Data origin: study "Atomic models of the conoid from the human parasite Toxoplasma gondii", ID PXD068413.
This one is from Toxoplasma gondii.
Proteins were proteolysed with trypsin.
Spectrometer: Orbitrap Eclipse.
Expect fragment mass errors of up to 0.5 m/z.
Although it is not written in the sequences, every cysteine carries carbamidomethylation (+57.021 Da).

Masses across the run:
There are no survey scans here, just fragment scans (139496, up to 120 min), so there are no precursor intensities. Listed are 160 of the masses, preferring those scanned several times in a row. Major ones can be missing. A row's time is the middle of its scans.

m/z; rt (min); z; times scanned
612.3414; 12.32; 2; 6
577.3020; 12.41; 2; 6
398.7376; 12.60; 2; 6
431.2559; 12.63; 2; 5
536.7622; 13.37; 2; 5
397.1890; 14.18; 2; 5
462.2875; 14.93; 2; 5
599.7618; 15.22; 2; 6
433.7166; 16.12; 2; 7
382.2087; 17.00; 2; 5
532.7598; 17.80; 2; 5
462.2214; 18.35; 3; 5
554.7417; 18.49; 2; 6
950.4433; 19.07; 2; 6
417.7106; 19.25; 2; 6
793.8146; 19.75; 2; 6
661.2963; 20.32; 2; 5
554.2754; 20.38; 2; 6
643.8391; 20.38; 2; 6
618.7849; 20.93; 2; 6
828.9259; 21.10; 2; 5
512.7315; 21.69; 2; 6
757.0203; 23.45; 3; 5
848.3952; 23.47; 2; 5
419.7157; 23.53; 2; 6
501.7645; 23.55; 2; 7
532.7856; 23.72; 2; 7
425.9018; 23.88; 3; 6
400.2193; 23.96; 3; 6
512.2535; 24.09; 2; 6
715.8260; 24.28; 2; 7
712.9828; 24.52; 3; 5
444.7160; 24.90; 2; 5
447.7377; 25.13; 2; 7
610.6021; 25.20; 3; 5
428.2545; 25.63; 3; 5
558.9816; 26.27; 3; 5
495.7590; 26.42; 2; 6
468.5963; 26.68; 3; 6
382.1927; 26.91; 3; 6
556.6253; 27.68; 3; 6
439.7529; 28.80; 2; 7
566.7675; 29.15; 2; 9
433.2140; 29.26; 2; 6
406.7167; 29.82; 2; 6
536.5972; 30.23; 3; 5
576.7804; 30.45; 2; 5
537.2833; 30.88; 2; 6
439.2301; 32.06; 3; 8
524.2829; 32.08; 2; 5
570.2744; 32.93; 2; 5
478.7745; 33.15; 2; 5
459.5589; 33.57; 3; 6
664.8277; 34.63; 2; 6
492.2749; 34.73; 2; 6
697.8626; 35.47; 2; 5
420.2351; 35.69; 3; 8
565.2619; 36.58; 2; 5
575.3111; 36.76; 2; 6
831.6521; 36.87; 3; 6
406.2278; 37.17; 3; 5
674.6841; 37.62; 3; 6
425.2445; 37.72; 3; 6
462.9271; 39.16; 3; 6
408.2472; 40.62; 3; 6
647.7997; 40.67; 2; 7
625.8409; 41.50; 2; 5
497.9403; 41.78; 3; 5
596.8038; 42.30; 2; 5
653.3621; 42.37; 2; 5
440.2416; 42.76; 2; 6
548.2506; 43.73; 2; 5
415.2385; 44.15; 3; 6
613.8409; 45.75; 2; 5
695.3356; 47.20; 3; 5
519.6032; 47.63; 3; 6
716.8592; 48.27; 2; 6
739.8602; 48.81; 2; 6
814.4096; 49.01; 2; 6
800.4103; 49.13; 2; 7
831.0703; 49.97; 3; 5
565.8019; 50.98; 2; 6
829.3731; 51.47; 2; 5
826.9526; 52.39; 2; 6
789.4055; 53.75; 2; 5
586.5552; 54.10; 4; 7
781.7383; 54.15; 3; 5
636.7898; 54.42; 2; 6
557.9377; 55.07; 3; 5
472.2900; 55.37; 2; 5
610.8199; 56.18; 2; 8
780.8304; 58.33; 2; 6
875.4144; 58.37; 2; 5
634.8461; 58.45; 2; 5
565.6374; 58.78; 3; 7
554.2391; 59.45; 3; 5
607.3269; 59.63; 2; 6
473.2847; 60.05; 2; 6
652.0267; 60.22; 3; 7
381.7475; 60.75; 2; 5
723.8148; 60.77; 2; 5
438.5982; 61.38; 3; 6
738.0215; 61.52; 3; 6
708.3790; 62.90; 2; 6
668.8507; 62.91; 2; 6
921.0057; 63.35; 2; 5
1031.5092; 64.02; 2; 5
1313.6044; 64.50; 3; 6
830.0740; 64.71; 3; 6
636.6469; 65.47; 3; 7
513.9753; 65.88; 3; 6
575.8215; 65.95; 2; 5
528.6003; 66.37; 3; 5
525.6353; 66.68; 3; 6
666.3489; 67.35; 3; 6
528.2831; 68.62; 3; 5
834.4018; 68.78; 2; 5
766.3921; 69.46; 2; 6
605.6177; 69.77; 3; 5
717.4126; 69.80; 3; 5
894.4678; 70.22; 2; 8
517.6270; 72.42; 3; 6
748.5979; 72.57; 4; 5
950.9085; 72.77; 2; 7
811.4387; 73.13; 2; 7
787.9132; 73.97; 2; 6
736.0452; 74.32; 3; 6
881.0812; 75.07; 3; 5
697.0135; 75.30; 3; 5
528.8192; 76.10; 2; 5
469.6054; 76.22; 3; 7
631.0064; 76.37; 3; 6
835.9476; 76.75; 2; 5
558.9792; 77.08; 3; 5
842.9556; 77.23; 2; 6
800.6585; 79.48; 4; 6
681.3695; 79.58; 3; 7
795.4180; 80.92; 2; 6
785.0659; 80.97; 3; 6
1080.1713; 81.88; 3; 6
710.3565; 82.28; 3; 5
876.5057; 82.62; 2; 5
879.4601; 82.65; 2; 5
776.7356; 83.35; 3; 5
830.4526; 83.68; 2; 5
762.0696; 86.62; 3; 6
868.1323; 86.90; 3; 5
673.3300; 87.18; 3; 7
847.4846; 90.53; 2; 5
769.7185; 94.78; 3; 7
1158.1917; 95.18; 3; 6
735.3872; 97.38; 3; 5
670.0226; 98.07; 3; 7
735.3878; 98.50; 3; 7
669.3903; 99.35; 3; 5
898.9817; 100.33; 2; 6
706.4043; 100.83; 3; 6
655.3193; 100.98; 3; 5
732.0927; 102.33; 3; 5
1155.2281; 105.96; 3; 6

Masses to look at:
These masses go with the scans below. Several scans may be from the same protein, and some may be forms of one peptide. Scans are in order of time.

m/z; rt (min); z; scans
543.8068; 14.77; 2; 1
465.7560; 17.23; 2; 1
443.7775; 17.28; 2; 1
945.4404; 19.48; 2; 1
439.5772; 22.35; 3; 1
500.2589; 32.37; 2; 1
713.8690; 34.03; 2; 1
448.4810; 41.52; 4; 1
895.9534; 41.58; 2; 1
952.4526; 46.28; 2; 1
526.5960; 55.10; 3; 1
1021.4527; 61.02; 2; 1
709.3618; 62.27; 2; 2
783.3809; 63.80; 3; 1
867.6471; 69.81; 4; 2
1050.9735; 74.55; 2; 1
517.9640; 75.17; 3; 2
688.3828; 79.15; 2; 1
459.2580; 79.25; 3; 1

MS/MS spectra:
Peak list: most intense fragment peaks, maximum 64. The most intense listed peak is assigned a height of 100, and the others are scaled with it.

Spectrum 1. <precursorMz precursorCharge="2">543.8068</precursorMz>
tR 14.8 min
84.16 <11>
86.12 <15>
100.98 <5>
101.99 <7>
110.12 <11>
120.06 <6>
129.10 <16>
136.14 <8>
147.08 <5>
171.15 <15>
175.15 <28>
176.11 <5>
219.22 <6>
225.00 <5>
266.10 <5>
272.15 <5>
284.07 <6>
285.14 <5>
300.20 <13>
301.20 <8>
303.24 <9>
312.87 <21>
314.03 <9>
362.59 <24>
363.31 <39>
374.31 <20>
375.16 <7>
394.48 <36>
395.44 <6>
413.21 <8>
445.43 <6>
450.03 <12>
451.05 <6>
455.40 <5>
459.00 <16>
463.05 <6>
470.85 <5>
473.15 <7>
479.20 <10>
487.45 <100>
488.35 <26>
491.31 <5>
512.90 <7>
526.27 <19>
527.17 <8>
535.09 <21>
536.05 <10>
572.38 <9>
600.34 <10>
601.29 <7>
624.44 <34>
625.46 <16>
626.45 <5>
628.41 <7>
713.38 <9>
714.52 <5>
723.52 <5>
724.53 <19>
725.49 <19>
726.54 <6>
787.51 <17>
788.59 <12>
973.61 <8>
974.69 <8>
Ion assignments:
m/z 110.12: imm(H)
m/z 136.14: imm(Y)
m/z 171.15: b2
m/z 175.15: y1
m/z 272.15: a3
m/z 300.20: b3
m/z 303.24: y2
m/z 312.87: y5 2+
m/z 374.31: y3
m/z 375.16: y3 iso1
m/z 394.48: y6 2+
m/z 459.00: y7 2+
m/z 487.45: y4
m/z 488.35: y4 iso1
m/z 535.09: p-H2O 2+
m/z 600.34: b5
m/z 624.44: y5
m/z 625.46: y5 iso1
m/z 713.38: b6
m/z 714.52: b6 iso1
m/z 787.51: y6
m/z 973.61: y8
Best candidate: LGEYHLAKR [secure, 99%]
Source protein: Tetratricopeptide repeat protein 11, putative (TGME49_263323, A0A125YHR3)

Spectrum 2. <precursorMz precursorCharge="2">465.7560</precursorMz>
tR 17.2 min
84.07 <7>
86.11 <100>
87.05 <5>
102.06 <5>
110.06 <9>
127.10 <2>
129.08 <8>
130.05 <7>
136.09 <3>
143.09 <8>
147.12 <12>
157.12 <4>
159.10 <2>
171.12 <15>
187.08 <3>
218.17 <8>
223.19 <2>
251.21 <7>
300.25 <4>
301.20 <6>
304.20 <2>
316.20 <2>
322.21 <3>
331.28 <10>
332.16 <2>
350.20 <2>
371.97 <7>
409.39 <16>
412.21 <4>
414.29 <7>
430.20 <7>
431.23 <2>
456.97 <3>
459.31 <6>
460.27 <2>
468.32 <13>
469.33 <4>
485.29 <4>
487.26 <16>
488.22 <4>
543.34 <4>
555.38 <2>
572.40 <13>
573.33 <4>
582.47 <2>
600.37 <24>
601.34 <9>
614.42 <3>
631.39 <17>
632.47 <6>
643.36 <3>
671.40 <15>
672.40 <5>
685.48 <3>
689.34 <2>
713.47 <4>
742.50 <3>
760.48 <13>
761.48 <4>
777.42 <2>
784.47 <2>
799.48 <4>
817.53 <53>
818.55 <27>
Relative to scan 1, this peptide measures about 156.10 Da lighter. Recurring here: that scan's b2, b3, b5 and b6. Moved by the same mass: that scan's y2 to 147.12 (y1 here), y3 to 218.17 (y2 here), y4 to 331.28 (y3 here), y5 to 468.32 (y4 here), y6 to 631.39 (y5 here).
Ion assignments:
m/z 110.06: imm(H)
m/z 136.09: imm(Y)
m/z 143.09: a2
m/z 147.12: y1
m/z 171.12: b2
m/z 218.17: y2
m/z 300.25: b3
m/z 316.20: y5 2+
m/z 331.28: y3
m/z 409.39: y7 2+
m/z 468.32: y4
m/z 469.33: y4 iso1
m/z 600.37: b5
m/z 601.34: b5 iso1
m/z 614.42: y5-NH3
m/z 631.39: y5
m/z 632.47: y5 iso1
m/z 713.47: b6
m/z 742.50: y6-H2O
m/z 760.48: y6
m/z 761.48: y6 iso1
m/z 784.47: b7
m/z 799.48: y7-H2O
m/z 817.53: y7
m/z 818.55: y7 iso1
Best candidate: LGEYHLAK [secure, 98%]
Source protein: Tetratricopeptide repeat protein 11, putative (TGME49_263323, A0A125YHR3)

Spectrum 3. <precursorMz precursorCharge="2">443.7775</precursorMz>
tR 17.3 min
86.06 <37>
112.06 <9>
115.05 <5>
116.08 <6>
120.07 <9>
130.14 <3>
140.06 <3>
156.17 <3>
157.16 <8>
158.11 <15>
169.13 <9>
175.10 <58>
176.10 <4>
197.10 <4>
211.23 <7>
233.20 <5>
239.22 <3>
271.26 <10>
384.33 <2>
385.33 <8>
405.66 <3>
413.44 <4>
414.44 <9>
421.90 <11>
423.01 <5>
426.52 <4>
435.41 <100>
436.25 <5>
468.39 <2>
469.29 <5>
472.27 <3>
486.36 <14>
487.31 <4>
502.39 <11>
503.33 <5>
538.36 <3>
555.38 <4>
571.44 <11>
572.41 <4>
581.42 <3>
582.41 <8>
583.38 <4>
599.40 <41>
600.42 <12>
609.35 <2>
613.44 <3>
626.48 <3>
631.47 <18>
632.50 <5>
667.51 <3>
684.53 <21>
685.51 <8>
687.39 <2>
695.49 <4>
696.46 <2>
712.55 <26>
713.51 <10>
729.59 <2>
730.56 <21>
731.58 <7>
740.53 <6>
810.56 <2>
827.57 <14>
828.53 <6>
Ion assignments:
m/z 86.06: imm(L/I)
m/z 157.16: y1-H2O
m/z 158.11: y1-NH3
m/z 175.10: y1
m/z 239.22: b2-NH3
m/z 271.26: y2-NH3
m/z 384.33: y3-NH3
m/z 385.33: b3
m/z 468.39: b4-H2O
m/z 469.29: b4-NH3
m/z 486.36: b4
m/z 487.31: b4 iso1
m/z 502.39: y4
m/z 503.33: y4 iso1
m/z 571.44: a5
m/z 581.42: b5-H2O
m/z 582.41: b5-NH3
m/z 599.40: b5
m/z 600.42: b5 iso1
m/z 613.44: y5-H2O
m/z 631.47: y5
m/z 632.50: y5 iso1
m/z 684.53: a6
m/z 695.49: b6-NH3
m/z 696.46: b6-NH3 iso1
m/z 712.55: b6
m/z 730.56: y6
m/z 731.58: y6 iso1
Best candidate: RVETLLR [secure, 99%]
Source protein: Tetratricopeptide repeat protein 11, putative (TGME49_263323, A0A125YHR3)

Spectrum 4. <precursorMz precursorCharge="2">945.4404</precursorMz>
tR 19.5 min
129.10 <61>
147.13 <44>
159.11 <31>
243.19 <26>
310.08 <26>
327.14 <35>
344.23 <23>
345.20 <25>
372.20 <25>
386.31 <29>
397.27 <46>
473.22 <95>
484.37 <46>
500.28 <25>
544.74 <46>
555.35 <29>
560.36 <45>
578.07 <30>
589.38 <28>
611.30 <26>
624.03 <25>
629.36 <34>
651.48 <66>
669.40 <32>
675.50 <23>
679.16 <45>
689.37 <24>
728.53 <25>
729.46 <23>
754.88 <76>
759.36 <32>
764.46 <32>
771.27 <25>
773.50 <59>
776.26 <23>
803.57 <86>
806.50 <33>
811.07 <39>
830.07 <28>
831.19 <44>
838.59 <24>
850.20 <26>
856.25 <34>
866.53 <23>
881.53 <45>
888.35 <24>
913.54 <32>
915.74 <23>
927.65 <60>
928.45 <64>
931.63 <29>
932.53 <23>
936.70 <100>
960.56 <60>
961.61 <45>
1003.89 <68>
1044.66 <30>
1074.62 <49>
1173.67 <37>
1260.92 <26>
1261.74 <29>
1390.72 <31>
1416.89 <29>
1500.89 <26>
Ion assignments:
m/z 129.10: y1-H2O
m/z 147.13: y1
m/z 159.11: b2
m/z 327.14: b4-H2O
m/z 345.20: b4
m/z 473.22: y5
m/z 560.36: y6
m/z 589.38: b6
m/z 651.48: y13 2+
m/z 689.37: y7
m/z 773.50: y15 2+
m/z 803.57: y8
m/z 831.19: y16 2+
m/z 866.53: y17 2+
m/z 931.63: y9
m/z 936.70: p-H2O 2+
m/z 1044.66: y10
m/z 1173.67: y11
m/z 1416.89: y14
Best candidate: SAADEDGAELKNESPGTAK [secure, 99%]
Source protein: Thioredoxin domain-containing protein (TGME49_269950, S8EY87)

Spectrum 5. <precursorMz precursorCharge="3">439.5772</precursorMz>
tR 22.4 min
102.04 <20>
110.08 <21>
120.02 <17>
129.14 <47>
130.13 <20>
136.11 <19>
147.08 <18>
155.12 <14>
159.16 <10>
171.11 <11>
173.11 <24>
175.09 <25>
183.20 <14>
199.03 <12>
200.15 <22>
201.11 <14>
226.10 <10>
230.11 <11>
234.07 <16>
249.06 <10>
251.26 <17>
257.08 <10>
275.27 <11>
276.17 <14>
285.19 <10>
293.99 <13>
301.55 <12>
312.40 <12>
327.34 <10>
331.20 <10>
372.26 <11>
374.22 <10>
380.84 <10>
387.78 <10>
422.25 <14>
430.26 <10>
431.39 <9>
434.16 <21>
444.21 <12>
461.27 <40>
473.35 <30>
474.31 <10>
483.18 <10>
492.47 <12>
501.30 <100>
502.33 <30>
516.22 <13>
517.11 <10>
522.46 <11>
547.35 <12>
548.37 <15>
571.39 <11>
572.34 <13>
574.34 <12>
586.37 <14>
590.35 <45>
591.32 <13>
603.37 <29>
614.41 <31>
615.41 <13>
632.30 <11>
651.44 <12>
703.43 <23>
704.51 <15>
Ion assignments:
m/z 129.14: y1-H2O
m/z 147.08: y1
m/z 251.26: b4 2+
m/z 372.26: b3
m/z 374.22: y3
m/z 461.27: y4
m/z 473.35: y8 2+
m/z 501.30: b4
m/z 502.33: b4 iso1
m/z 590.35: y5
m/z 591.32: y5 iso1
m/z 614.41: b5
m/z 703.43: y6
Best candidate: SRQEILESNLK [secure, 99%]
Source protein: Thioredoxin domain-containing protein (TGME49_269950, S8EY87)

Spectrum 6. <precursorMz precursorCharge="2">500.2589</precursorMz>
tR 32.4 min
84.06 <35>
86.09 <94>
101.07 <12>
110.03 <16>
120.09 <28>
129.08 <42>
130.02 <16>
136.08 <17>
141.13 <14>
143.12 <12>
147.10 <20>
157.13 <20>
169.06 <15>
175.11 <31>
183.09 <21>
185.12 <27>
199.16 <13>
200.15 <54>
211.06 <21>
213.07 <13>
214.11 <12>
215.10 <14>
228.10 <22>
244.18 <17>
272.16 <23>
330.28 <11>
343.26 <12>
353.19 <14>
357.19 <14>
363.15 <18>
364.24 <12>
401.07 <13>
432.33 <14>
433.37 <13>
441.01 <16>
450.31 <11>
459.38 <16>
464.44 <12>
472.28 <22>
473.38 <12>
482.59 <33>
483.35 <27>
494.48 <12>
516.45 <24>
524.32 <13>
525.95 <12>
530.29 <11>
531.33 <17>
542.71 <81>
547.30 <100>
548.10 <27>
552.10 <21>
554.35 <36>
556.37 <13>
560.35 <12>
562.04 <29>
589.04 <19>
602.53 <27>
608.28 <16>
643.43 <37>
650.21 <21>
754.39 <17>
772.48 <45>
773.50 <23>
Ion assignments:
m/z 86.09: imm(L/I)
m/z 157.13: y1-H2O
m/z 175.11: y1
m/z 200.15: a2
m/z 211.06: b2-NH3
m/z 228.10: b2
m/z 272.16: y2
m/z 357.19: b3
m/z 401.07: y3
m/z 530.29: y4
m/z 643.43: y5
m/z 754.39: y6-H2O
m/z 772.48: y6
m/z 773.50: y6 iso1
Best candidate: NLELEEPR [probable, 90%]
Source protein: Uncharacterized protein (TGME49_225270, S8F0N7)

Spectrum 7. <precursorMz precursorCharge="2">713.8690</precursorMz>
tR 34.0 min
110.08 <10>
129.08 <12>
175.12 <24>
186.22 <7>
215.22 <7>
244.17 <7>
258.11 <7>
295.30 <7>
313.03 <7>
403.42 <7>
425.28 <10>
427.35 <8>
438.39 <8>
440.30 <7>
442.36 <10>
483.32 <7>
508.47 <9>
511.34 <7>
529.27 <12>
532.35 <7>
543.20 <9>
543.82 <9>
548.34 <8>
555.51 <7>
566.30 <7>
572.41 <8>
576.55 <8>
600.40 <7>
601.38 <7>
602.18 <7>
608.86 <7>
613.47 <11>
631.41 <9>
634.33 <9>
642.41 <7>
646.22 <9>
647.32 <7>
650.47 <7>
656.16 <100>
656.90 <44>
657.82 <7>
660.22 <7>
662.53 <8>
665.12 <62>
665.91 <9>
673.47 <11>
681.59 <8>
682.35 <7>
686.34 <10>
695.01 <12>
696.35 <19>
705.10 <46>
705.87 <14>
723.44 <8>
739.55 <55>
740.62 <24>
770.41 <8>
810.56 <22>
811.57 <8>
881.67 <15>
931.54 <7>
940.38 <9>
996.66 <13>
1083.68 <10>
Ion assignments:
m/z 175.12: y1
m/z 425.28: y4-NH3
m/z 442.36: y4
m/z 511.34: y5-H2O
m/z 529.27: b6-NH3
m/z 600.40: b7-NH3
m/z 642.41: y6
m/z 705.10: p-H2O 2+
m/z 739.55: y7
m/z 740.62: y7 iso1
m/z 810.56: y8
m/z 811.57: y8 iso1
m/z 881.67: y9
m/z 996.66: y10
m/z 1083.68: y11
Best candidate: AASNSDAAPLSPGLR [secure, 99%]
Source protein: Uncharacterized protein (TGME49_225270, S8F0N7)

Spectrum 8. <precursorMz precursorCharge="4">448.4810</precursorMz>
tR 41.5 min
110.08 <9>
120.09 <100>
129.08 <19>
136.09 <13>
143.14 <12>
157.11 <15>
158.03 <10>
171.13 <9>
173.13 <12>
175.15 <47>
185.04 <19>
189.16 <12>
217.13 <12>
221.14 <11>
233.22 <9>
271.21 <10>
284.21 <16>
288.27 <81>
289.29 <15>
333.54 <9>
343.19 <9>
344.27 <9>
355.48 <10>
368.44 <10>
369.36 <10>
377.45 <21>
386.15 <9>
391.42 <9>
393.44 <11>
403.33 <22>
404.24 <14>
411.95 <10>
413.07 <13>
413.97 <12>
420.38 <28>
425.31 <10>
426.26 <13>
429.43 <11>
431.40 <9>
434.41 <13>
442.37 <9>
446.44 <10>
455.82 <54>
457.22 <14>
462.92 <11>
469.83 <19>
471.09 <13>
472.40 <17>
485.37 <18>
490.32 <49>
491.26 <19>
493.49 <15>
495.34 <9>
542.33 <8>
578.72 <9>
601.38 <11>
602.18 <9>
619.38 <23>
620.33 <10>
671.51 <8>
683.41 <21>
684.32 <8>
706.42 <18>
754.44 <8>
Ion assignments:
m/z 120.09: imm(F)
m/z 175.15: y1
m/z 271.21: y2-NH3
m/z 288.27: y2
m/z 343.19: b3
m/z 403.33: y3
m/z 434.41: b8 2+
m/z 462.92: y8 2+
m/z 469.83: b9 2+
m/z 490.32: y4
m/z 491.26: y4 iso1
m/z 601.38: y5-H2O
m/z 619.38: y5
m/z 620.33: y5 iso1
m/z 683.41: b6
m/z 684.32: b6 iso1
m/z 706.42: y6
m/z 754.44: b7
Best candidate: RGEKPDALAFSESDLR [secure, 99%]
Source protein: Uncharacterized protein (TGME49_314265, S8G2Q6)

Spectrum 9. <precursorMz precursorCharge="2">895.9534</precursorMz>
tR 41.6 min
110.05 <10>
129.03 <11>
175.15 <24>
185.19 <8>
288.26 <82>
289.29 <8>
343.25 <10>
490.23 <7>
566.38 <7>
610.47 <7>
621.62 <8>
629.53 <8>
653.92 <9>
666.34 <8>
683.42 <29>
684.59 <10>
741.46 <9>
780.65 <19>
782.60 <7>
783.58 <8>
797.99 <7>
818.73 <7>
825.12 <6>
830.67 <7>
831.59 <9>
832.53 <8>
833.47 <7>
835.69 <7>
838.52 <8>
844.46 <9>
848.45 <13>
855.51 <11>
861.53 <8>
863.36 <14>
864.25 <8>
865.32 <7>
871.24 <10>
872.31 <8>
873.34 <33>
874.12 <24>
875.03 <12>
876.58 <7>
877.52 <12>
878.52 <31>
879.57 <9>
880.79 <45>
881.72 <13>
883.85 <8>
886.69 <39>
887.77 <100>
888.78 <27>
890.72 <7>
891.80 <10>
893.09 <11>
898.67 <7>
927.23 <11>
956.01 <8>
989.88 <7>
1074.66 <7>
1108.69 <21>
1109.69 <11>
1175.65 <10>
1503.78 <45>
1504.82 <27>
Same neutral mass as scan 8, in a different charge state and at about the same time. Recurring here: scan 8's b3, b6, y1, y2 and y4.
Ion assignments:
m/z 129.03: a1
m/z 175.15: y1
m/z 288.26: y2
m/z 343.25: b3
m/z 490.23: y4
m/z 666.34: b6-NH3
m/z 683.42: b6
m/z 684.59: b6 iso1
m/z 780.65: y14-H2O 2+
m/z 886.69: p-H2O 2+
m/z 1108.69: y10
m/z 1109.69: y10 iso1
m/z 1503.78: b14
m/z 1504.82: b14 iso1
Best candidate: RGEKPDALAFSESDLR [probable, 90%]
Source protein: Uncharacterized protein (TGME49_314265, S8G2Q6)

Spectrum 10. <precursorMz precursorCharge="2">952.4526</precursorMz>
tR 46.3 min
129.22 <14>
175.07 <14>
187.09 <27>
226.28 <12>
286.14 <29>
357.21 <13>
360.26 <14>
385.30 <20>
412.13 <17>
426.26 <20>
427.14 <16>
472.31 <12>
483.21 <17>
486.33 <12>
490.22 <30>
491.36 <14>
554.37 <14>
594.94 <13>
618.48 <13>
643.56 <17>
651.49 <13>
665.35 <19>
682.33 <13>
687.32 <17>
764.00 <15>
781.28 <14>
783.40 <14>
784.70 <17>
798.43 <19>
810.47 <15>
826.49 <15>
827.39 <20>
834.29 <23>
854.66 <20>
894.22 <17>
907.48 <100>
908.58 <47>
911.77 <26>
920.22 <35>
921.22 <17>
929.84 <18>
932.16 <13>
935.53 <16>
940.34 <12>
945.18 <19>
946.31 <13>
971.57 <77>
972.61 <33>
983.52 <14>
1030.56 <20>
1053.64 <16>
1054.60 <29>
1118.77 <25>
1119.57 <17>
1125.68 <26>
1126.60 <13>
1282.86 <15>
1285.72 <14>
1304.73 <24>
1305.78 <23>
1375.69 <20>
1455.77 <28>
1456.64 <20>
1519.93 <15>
Ion assignments:
m/z 175.07: y1
m/z 286.14: b3
m/z 357.21: a4
m/z 385.30: b4
m/z 472.31: b5
m/z 486.33: y9 2+
m/z 490.22: y4
m/z 618.48: y5
m/z 687.32: a8
m/z 971.57: y9
m/z 972.61: y9 iso1
m/z 1030.56: b11
m/z 1304.73: y12
m/z 1305.78: y12 iso1
m/z 1375.69: y13
Best candidate: VADVSGADAFPGAQQPAM[Oxidation]R [secure, 99%]
Source protein: Thioredoxin domain-containing protein (TGME49_269950, S8EY87)

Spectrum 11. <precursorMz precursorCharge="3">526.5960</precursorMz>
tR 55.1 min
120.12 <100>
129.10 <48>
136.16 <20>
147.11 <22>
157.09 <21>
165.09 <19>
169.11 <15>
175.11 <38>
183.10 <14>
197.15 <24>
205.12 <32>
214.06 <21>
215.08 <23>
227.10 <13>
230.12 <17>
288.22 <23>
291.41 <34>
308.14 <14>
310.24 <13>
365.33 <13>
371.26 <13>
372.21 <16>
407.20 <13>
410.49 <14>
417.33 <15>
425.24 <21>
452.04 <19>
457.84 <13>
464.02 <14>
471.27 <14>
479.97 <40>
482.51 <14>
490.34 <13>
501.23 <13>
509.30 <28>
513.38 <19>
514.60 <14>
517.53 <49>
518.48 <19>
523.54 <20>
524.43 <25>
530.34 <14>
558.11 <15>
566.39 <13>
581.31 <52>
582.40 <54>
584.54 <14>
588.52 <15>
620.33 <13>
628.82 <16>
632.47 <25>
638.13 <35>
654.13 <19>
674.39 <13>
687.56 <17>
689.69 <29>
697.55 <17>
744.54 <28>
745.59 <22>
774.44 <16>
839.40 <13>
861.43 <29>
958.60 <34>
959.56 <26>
Ion assignments:
m/z 120.12: imm(F)
m/z 136.16: imm(Y)
m/z 157.09: y1-H2O
m/z 175.11: y1
m/z 205.12: b2
m/z 288.22: y2
m/z 425.24: y3
m/z 479.97: y8 2+
m/z 523.54: y9 2+
m/z 524.43: y4
m/z 620.33: b7
m/z 638.13: y12 2+
m/z 687.56: y13 2+
m/z 774.44: y6
m/z 861.43: y7
m/z 958.60: y8
m/z 959.56: y8 iso1
Best candidate: FGVGGDSPSSYVHLR [secure, 99%]
Source protein: Uncharacterized protein (TGME49_225270, S8F0N7)

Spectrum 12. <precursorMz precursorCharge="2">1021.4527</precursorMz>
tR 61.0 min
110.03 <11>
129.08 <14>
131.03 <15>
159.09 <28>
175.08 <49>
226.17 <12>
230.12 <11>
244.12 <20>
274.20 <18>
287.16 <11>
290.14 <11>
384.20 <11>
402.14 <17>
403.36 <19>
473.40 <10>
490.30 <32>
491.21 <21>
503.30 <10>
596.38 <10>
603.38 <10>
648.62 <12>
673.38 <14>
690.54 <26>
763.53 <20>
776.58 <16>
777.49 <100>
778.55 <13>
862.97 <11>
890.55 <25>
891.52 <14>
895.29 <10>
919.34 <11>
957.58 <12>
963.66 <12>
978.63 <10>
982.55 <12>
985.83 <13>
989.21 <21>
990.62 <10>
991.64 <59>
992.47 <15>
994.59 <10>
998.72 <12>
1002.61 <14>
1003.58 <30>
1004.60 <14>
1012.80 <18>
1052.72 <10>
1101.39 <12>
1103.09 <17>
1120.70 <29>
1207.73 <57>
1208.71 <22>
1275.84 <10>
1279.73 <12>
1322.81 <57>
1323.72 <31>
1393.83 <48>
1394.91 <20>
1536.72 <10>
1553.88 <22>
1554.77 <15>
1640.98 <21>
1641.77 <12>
Ion assignments:
m/z 159.09: b2
m/z 175.08: y1
m/z 230.12: b3
m/z 287.16: b4
m/z 290.14: y2
m/z 384.20: b5-H2O
m/z 402.14: b5
m/z 403.36: y3
m/z 473.40: y4-NH3
m/z 490.30: y4
m/z 603.38: y5
m/z 673.38: y6-NH3
m/z 690.54: y6
m/z 777.49: y7
m/z 778.55: y7 iso1
m/z 890.55: y8
m/z 891.52: y8 iso1
m/z 991.64: y9
m/z 992.47: y9 iso1
m/z 1012.80: p-H2O 2+
m/z 1120.70: y10
m/z 1207.73: y11
m/z 1208.71: y11 iso1
m/z 1322.81: y12
m/z 1323.72: y12 iso1
m/z 1393.83: y13
m/z 1394.91: y13 iso1
m/z 1553.88: y14
m/z 1554.77: y14 iso1
m/z 1640.98: y15
Best candidate: SAAGDSCADSETLSSLSLDR [secure, 99%]
Source protein: Uncharacterized protein (TGME49_314265, S8G2Q6)

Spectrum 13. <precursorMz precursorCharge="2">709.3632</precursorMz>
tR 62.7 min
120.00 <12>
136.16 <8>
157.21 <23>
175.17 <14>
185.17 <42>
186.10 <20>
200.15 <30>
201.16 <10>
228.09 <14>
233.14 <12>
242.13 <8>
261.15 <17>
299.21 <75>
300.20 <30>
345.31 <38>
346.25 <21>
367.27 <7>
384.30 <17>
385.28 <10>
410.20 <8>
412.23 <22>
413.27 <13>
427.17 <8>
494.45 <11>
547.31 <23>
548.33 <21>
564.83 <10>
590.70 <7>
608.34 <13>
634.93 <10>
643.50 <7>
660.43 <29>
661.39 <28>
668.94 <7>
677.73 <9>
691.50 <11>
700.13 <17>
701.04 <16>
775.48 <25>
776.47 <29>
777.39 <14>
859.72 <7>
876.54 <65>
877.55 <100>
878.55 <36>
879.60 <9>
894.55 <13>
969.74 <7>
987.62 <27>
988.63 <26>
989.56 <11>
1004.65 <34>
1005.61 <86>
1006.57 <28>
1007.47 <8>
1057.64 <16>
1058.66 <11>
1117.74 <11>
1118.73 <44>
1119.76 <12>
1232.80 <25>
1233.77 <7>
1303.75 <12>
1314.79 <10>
Ion assignments:
m/z 157.21: y1-H2O
m/z 175.17: y1
m/z 186.10: b2
m/z 299.21: b3
m/z 413.27: b4
m/z 494.45: y10-H2O 2+
m/z 661.39: y6
m/z 1005.61: y10
m/z 1006.57: y10 iso1
m/z 1232.80: y12
m/z 1233.77: y12 iso1
m/z 1303.75: y13
Best candidate: NALNISSGGSGRER [favoured, 65%]
Source protein: Uncharacterized protein (TGME49_225270, S8F0N7), if the peptide is right

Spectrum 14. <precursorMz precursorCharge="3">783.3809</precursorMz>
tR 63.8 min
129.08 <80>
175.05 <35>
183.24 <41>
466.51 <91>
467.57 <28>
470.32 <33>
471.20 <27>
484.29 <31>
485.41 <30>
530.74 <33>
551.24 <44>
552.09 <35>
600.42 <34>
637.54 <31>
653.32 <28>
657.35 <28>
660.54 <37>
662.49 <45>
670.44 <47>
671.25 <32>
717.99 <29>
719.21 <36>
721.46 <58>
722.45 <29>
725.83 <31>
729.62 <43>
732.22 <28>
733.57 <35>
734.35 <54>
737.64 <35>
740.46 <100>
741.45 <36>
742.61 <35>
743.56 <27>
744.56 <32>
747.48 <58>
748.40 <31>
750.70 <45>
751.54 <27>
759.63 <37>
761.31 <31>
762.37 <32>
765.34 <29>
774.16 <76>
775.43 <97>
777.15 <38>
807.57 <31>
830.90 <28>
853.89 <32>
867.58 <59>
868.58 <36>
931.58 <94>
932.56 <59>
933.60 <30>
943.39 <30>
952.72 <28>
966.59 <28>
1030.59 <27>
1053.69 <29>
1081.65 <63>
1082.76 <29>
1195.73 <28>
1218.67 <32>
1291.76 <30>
Ion assignments:
m/z 466.51: y9 2+
m/z 551.24: y5
m/z 653.32: b7-NH3
m/z 670.44: b7
m/z 721.46: y7
m/z 722.45: y7 iso1
m/z 762.37: y15 2+
m/z 777.15: p-H2O 3+
m/z 830.90: y17-H2O 2+ or y17-NH3 2+
m/z 931.58: y9
m/z 932.56: y9 iso1
m/z 943.39: a10
m/z 1030.59: a11
m/z 1218.67: y12
Best candidate: AQPSNATPGFSATGEPLGIGEM[Oxidation]AK via the M+1 peak [probable, 90%]
Source protein: Thioredoxin domain-containing protein (TGME49_269950, S8EY87)

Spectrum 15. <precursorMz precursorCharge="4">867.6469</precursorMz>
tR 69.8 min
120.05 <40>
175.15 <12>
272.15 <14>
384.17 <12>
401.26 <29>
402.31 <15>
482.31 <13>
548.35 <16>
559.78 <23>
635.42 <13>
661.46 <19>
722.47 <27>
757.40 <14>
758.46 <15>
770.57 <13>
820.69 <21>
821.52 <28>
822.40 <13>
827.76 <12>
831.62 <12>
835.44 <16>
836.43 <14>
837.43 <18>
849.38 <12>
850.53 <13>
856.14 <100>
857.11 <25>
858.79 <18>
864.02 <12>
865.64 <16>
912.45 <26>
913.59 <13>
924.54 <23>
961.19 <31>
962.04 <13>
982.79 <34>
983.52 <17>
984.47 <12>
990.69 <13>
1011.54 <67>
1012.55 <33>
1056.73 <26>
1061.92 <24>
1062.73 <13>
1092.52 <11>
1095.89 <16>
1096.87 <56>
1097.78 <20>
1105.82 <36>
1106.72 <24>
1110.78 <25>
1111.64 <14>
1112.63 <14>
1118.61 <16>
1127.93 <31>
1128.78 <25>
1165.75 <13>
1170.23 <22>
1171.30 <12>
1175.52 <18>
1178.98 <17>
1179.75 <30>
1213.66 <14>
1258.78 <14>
Ion assignments:
m/z 120.05: imm(F)
m/z 175.15: y1
m/z 401.26: y3
m/z 548.35: y4
m/z 635.42: y5
m/z 722.47: y6
m/z 820.69: b17 2+
m/z 837.43: y7
m/z 856.14: b18 2+
m/z 924.54: y8
m/z 961.19: b20 2+
m/z 983.52: b10
m/z 984.47: b10 iso1
m/z 1011.54: y9
m/z 1012.55: y9 iso1
m/z 1096.87: b23-H2O 2+
m/z 1105.82: b23 2+
m/z 1170.23: b24-H2O 2+
Best candidate: GDTSADLHGEGGLRDSAAPLSDSFVSSDSSFPER via the M+1 peak [secure, 98%]
Source protein: Uncharacterized protein (TGME49_314265, S8G2Q6)

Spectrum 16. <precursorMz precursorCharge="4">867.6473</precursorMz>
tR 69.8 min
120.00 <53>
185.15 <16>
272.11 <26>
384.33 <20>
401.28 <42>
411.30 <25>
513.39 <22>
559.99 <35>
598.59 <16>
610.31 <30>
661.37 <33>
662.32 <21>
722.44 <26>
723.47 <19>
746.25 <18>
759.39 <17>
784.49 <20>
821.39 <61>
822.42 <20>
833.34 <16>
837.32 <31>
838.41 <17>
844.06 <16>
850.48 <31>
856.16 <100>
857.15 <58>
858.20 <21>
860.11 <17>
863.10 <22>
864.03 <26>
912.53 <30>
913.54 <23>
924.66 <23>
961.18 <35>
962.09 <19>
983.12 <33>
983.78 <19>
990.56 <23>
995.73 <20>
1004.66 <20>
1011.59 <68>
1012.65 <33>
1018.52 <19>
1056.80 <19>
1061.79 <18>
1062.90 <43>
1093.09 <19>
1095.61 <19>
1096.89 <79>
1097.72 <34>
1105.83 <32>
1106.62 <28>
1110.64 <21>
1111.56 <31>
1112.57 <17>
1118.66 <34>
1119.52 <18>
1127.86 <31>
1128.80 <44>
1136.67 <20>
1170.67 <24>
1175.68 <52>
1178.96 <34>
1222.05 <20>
Ion assignments:
m/z 120.00: imm(F)
m/z 384.33: y3-NH3
m/z 401.28: y3
m/z 722.44: y6
m/z 837.32: y7
m/z 838.41: y7 iso1
m/z 856.16: b18 2+
m/z 863.10: p-H2O 4+
m/z 924.66: y8
m/z 961.18: b20 2+
m/z 995.73: b21-H2O 2+
m/z 1004.66: b21 2+
m/z 1011.59: y9
m/z 1012.65: y9 iso1
m/z 1105.83: b23 2+
m/z 1110.64: y10
m/z 1178.96: b24 2+
Best candidate: GDTSADLHGEGGLRDSAAPLSDSFVSSDSSFPER via the M+1 peak [probable, 90%]
Source protein: Uncharacterized protein (TGME49_314265, S8G2Q6)

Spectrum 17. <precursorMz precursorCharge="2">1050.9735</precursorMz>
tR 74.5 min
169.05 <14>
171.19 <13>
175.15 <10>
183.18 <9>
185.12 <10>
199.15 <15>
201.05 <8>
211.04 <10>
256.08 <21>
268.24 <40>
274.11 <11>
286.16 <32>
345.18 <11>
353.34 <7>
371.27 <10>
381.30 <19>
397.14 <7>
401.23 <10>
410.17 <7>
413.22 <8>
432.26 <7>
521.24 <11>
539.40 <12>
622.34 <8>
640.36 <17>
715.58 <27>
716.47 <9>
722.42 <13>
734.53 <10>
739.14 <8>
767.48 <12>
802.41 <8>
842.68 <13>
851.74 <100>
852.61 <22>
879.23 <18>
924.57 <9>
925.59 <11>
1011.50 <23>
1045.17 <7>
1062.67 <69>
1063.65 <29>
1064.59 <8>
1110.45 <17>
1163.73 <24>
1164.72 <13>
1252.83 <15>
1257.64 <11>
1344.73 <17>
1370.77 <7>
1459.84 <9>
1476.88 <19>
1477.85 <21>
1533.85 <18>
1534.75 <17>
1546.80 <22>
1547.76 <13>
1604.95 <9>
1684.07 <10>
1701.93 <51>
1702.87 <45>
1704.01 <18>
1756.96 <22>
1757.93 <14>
Ion assignments:
m/z 175.15: a2 or y1
m/z 185.12: b2-H2O
m/z 256.08: b3-H2O
m/z 274.11: b3
m/z 286.16: y2-H2O
m/z 345.18: b4
m/z 401.23: y3
m/z 722.42: y6
m/z 879.23: y16 2+
m/z 924.57: y8
m/z 1011.50: y9
m/z 1257.64: y11
m/z 1344.73: y12
m/z 1459.84: y13
m/z 1546.80: y14
m/z 1547.76: y14 iso1
m/z 1756.96: y16
m/z 1757.93: y16 iso1
Best candidate: DSAAPLSDSFVSSDSSFPER [secure, 99%]
Source protein: Uncharacterized protein (TGME49_314265, S8G2Q6)

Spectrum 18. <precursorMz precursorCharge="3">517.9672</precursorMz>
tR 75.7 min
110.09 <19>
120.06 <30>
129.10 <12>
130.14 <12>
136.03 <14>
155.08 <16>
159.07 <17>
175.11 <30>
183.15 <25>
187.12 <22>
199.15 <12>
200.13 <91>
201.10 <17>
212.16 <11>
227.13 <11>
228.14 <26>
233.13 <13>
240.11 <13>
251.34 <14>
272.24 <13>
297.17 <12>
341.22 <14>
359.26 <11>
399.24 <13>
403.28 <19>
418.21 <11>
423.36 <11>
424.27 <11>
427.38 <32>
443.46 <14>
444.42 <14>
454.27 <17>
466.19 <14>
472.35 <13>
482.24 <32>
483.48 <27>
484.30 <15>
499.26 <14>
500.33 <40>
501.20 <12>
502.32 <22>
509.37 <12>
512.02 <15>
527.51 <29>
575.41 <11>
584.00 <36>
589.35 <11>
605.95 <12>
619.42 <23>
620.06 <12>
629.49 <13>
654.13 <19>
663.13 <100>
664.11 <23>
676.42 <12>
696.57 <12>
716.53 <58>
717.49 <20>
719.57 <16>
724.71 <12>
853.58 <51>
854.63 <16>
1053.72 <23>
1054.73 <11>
Ion assignments:
m/z 110.09: imm(H)
m/z 175.11: y1
m/z 200.13: a2
m/z 228.14: b2
m/z 272.24: y2-H2O
m/z 341.22: b7-H2O 2+
m/z 403.28: y3
m/z 427.38: y7 2+
m/z 482.24: b5-NH3
m/z 527.51: y9 2+
m/z 584.00: y10 2+
m/z 619.42: y11 2+
m/z 629.49: y5
m/z 663.13: y12 2+
m/z 716.53: y6
m/z 717.49: y6 iso1
m/z 719.57: y13 2+
m/z 853.58: y7
m/z 854.63: y7 iso1
m/z 1053.72: y9
m/z 1054.73: y9 iso1
Best candidate: NLSALSLHSLIIDR [secure, 99%]
Source protein: Tetratricopeptide repeat protein 11, putative (TGME49_263323, A0A125YHR3)

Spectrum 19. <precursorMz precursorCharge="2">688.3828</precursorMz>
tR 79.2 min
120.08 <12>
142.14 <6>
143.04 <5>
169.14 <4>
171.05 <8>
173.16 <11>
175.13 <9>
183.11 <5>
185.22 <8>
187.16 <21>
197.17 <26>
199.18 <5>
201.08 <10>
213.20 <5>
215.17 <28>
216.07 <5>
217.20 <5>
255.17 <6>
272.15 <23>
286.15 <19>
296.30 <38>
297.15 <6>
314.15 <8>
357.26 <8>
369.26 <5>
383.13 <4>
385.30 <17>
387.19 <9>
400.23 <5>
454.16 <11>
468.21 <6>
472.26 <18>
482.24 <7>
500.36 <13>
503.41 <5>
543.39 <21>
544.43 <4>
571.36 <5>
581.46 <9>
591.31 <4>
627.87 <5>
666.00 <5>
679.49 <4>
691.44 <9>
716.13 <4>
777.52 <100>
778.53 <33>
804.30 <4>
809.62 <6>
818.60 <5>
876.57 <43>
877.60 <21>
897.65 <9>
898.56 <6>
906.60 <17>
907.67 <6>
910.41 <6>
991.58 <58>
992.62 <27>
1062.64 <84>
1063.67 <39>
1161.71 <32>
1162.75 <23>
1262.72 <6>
Ion assignments:
m/z 120.08: imm(F)
m/z 175.13: y1
m/z 187.16: a2
m/z 197.17: b2-H2O
m/z 215.17: b2
m/z 255.17: y2-NH3
m/z 272.15: y2
m/z 286.15: a3
m/z 296.30: b3-H2O
m/z 314.15: b3
m/z 357.26: a4
m/z 385.30: y3 or b4
m/z 472.26: y4
m/z 482.24: b5-H2O
m/z 500.36: b5
m/z 543.39: y5
m/z 544.43: y5 iso1
m/z 571.36: a6
m/z 581.46: y11 2+ or b6-H2O
m/z 679.49: p-H2O 2+
m/z 777.52: y7
m/z 778.53: y7 iso1
m/z 876.57: y8
m/z 877.60: y8 iso1
m/z 991.58: y9
m/z 992.62: y9 iso1
m/z 1062.64: y10
m/z 1063.67: y10 iso1
m/z 1161.71: y11
m/z 1162.75: y11 iso1
m/z 1262.72: y12
Best candidate: LTVADVSFASLPR [secure, 99%]
Source protein: Uncharacterized protein (TGME49_314265, S8G2Q6)

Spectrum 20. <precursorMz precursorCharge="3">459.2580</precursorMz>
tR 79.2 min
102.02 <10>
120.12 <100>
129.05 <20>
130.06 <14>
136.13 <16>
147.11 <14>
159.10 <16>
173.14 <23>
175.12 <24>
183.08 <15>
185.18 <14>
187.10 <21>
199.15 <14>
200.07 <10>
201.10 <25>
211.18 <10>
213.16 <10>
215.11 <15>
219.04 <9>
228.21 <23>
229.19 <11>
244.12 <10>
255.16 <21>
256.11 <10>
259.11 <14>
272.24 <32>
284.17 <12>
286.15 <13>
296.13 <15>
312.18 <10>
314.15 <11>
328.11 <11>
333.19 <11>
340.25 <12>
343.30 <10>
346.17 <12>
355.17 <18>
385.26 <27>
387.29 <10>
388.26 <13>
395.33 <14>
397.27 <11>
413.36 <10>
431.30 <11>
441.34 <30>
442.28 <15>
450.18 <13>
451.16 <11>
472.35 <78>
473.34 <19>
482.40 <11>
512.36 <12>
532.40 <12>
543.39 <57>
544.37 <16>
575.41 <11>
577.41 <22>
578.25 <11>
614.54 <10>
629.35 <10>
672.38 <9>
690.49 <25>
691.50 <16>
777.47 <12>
Same neutral mass as scan 19, in a different charge state and at about the same time. Recurring here: that scan's b2, b3, y1, y2, y4, y5 and y7.
Ion assignments:
m/z 120.12: imm(F)
m/z 175.12: y1
m/z 215.11: b2
m/z 255.16: y2-NH3
m/z 272.24: y2
m/z 314.15: b3
m/z 385.26: y3 or b4
m/z 472.35: y4
m/z 473.34: y4 iso1
m/z 543.39: y5
m/z 544.37: y5 iso1
m/z 690.49: y6
m/z 777.47: y7
Best candidate: LTVADVSFASLPR [secure, 99%]
Source protein: Uncharacterized protein (TGME49_314265, S8G2Q6)

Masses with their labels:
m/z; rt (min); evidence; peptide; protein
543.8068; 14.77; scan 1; LGEYHLAKR; Tetratricopeptide repeat protein 11, putative (A0A125YHR3)
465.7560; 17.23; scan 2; LGEYHLAK; Tetratricopeptide repeat protein 11, putative (A0A125YHR3)
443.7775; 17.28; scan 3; RVETLLR; Tetratricopeptide repeat protein 11, putative (A0A125YHR3)
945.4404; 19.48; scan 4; SAADEDGAELKNESPGTAK; Thioredoxin domain-containing protein (S8EY87)
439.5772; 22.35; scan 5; SRQEILESNLK; Thioredoxin domain-containing protein (S8EY87)
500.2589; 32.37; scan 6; NLELEEPR; Uncharacterized protein (S8F0N7)
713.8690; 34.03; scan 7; AASNSDAAPLSPGLR; Uncharacterized protein (S8F0N7)
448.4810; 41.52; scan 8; RGEKPDALAFSESDLR; Uncharacterized protein (S8G2Q6)
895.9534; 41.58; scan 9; RGEKPDALAFSESDLR; Uncharacterized protein (S8G2Q6)
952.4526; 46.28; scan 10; VADVSGADAFPGAQQPAM[Oxidation]R; Thioredoxin domain-containing protein (S8EY87)
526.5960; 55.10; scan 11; FGVGGDSPSSYVHLR; Uncharacterized protein (S8F0N7)
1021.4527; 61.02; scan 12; SAAGDSCADSETLSSLSLDR; Uncharacterized protein (S8G2Q6)
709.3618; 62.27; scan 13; NALNISSGGSGRER (uncertain); Uncharacterized protein (S8F0N7), if the peptide is right
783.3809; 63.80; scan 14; AQPSNATPGFSATGEPLGIGEM[Oxidation]AK via the M+1 peak; Thioredoxin domain-containing protein (S8EY87)
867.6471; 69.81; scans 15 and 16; GDTSADLHGEGGLRDSAAPLSDSFVSSDSSFPER via the M+1 peak; Uncharacterized protein (S8G2Q6)
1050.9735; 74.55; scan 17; DSAAPLSDSFVSSDSSFPER; Uncharacterized protein (S8G2Q6)
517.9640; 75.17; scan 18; NLSALSLHSLIIDR; Tetratricopeptide repeat protein 11, putative (A0A125YHR3)
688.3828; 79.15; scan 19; LTVADVSFASLPR; Uncharacterized protein (S8G2Q6)
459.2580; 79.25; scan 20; LTVADVSFASLPR; Uncharacterized protein (S8G2Q6)

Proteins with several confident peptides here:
- Scans 1, 2, 3 and 18: 4 peptides of Tetratricopeptide repeat protein 11, putative (TGME49_263323, A0A125YHR3). These scans cover residues 80-95 and 100-113 of its 144 residues.
- Scans 4, 5, 10 and 14: 4 peptides of Thioredoxin domain-containing protein (TGME49_269950, S8EY87). These scans cover residues 172-190, 245-255, 446-464 and 812-835 of its 944 residues.
- Scans 6, 7 and 11: 3 peptides of Uncharacterized protein (TGME49_225270, S8F0N7). These scans cover residues 64-78, 509-523 and 1212-1219 of its 3243 residues. Scan 13 may belong here too.
- Scans 8, 9, 12, 15, 16, 17, 19 and 20: 5 peptides of Uncharacterized protein (TGME49_314265, S8G2Q6). These scans cover residues 638-653, 689-708, 720-732 and 740-773 of its 864 residues.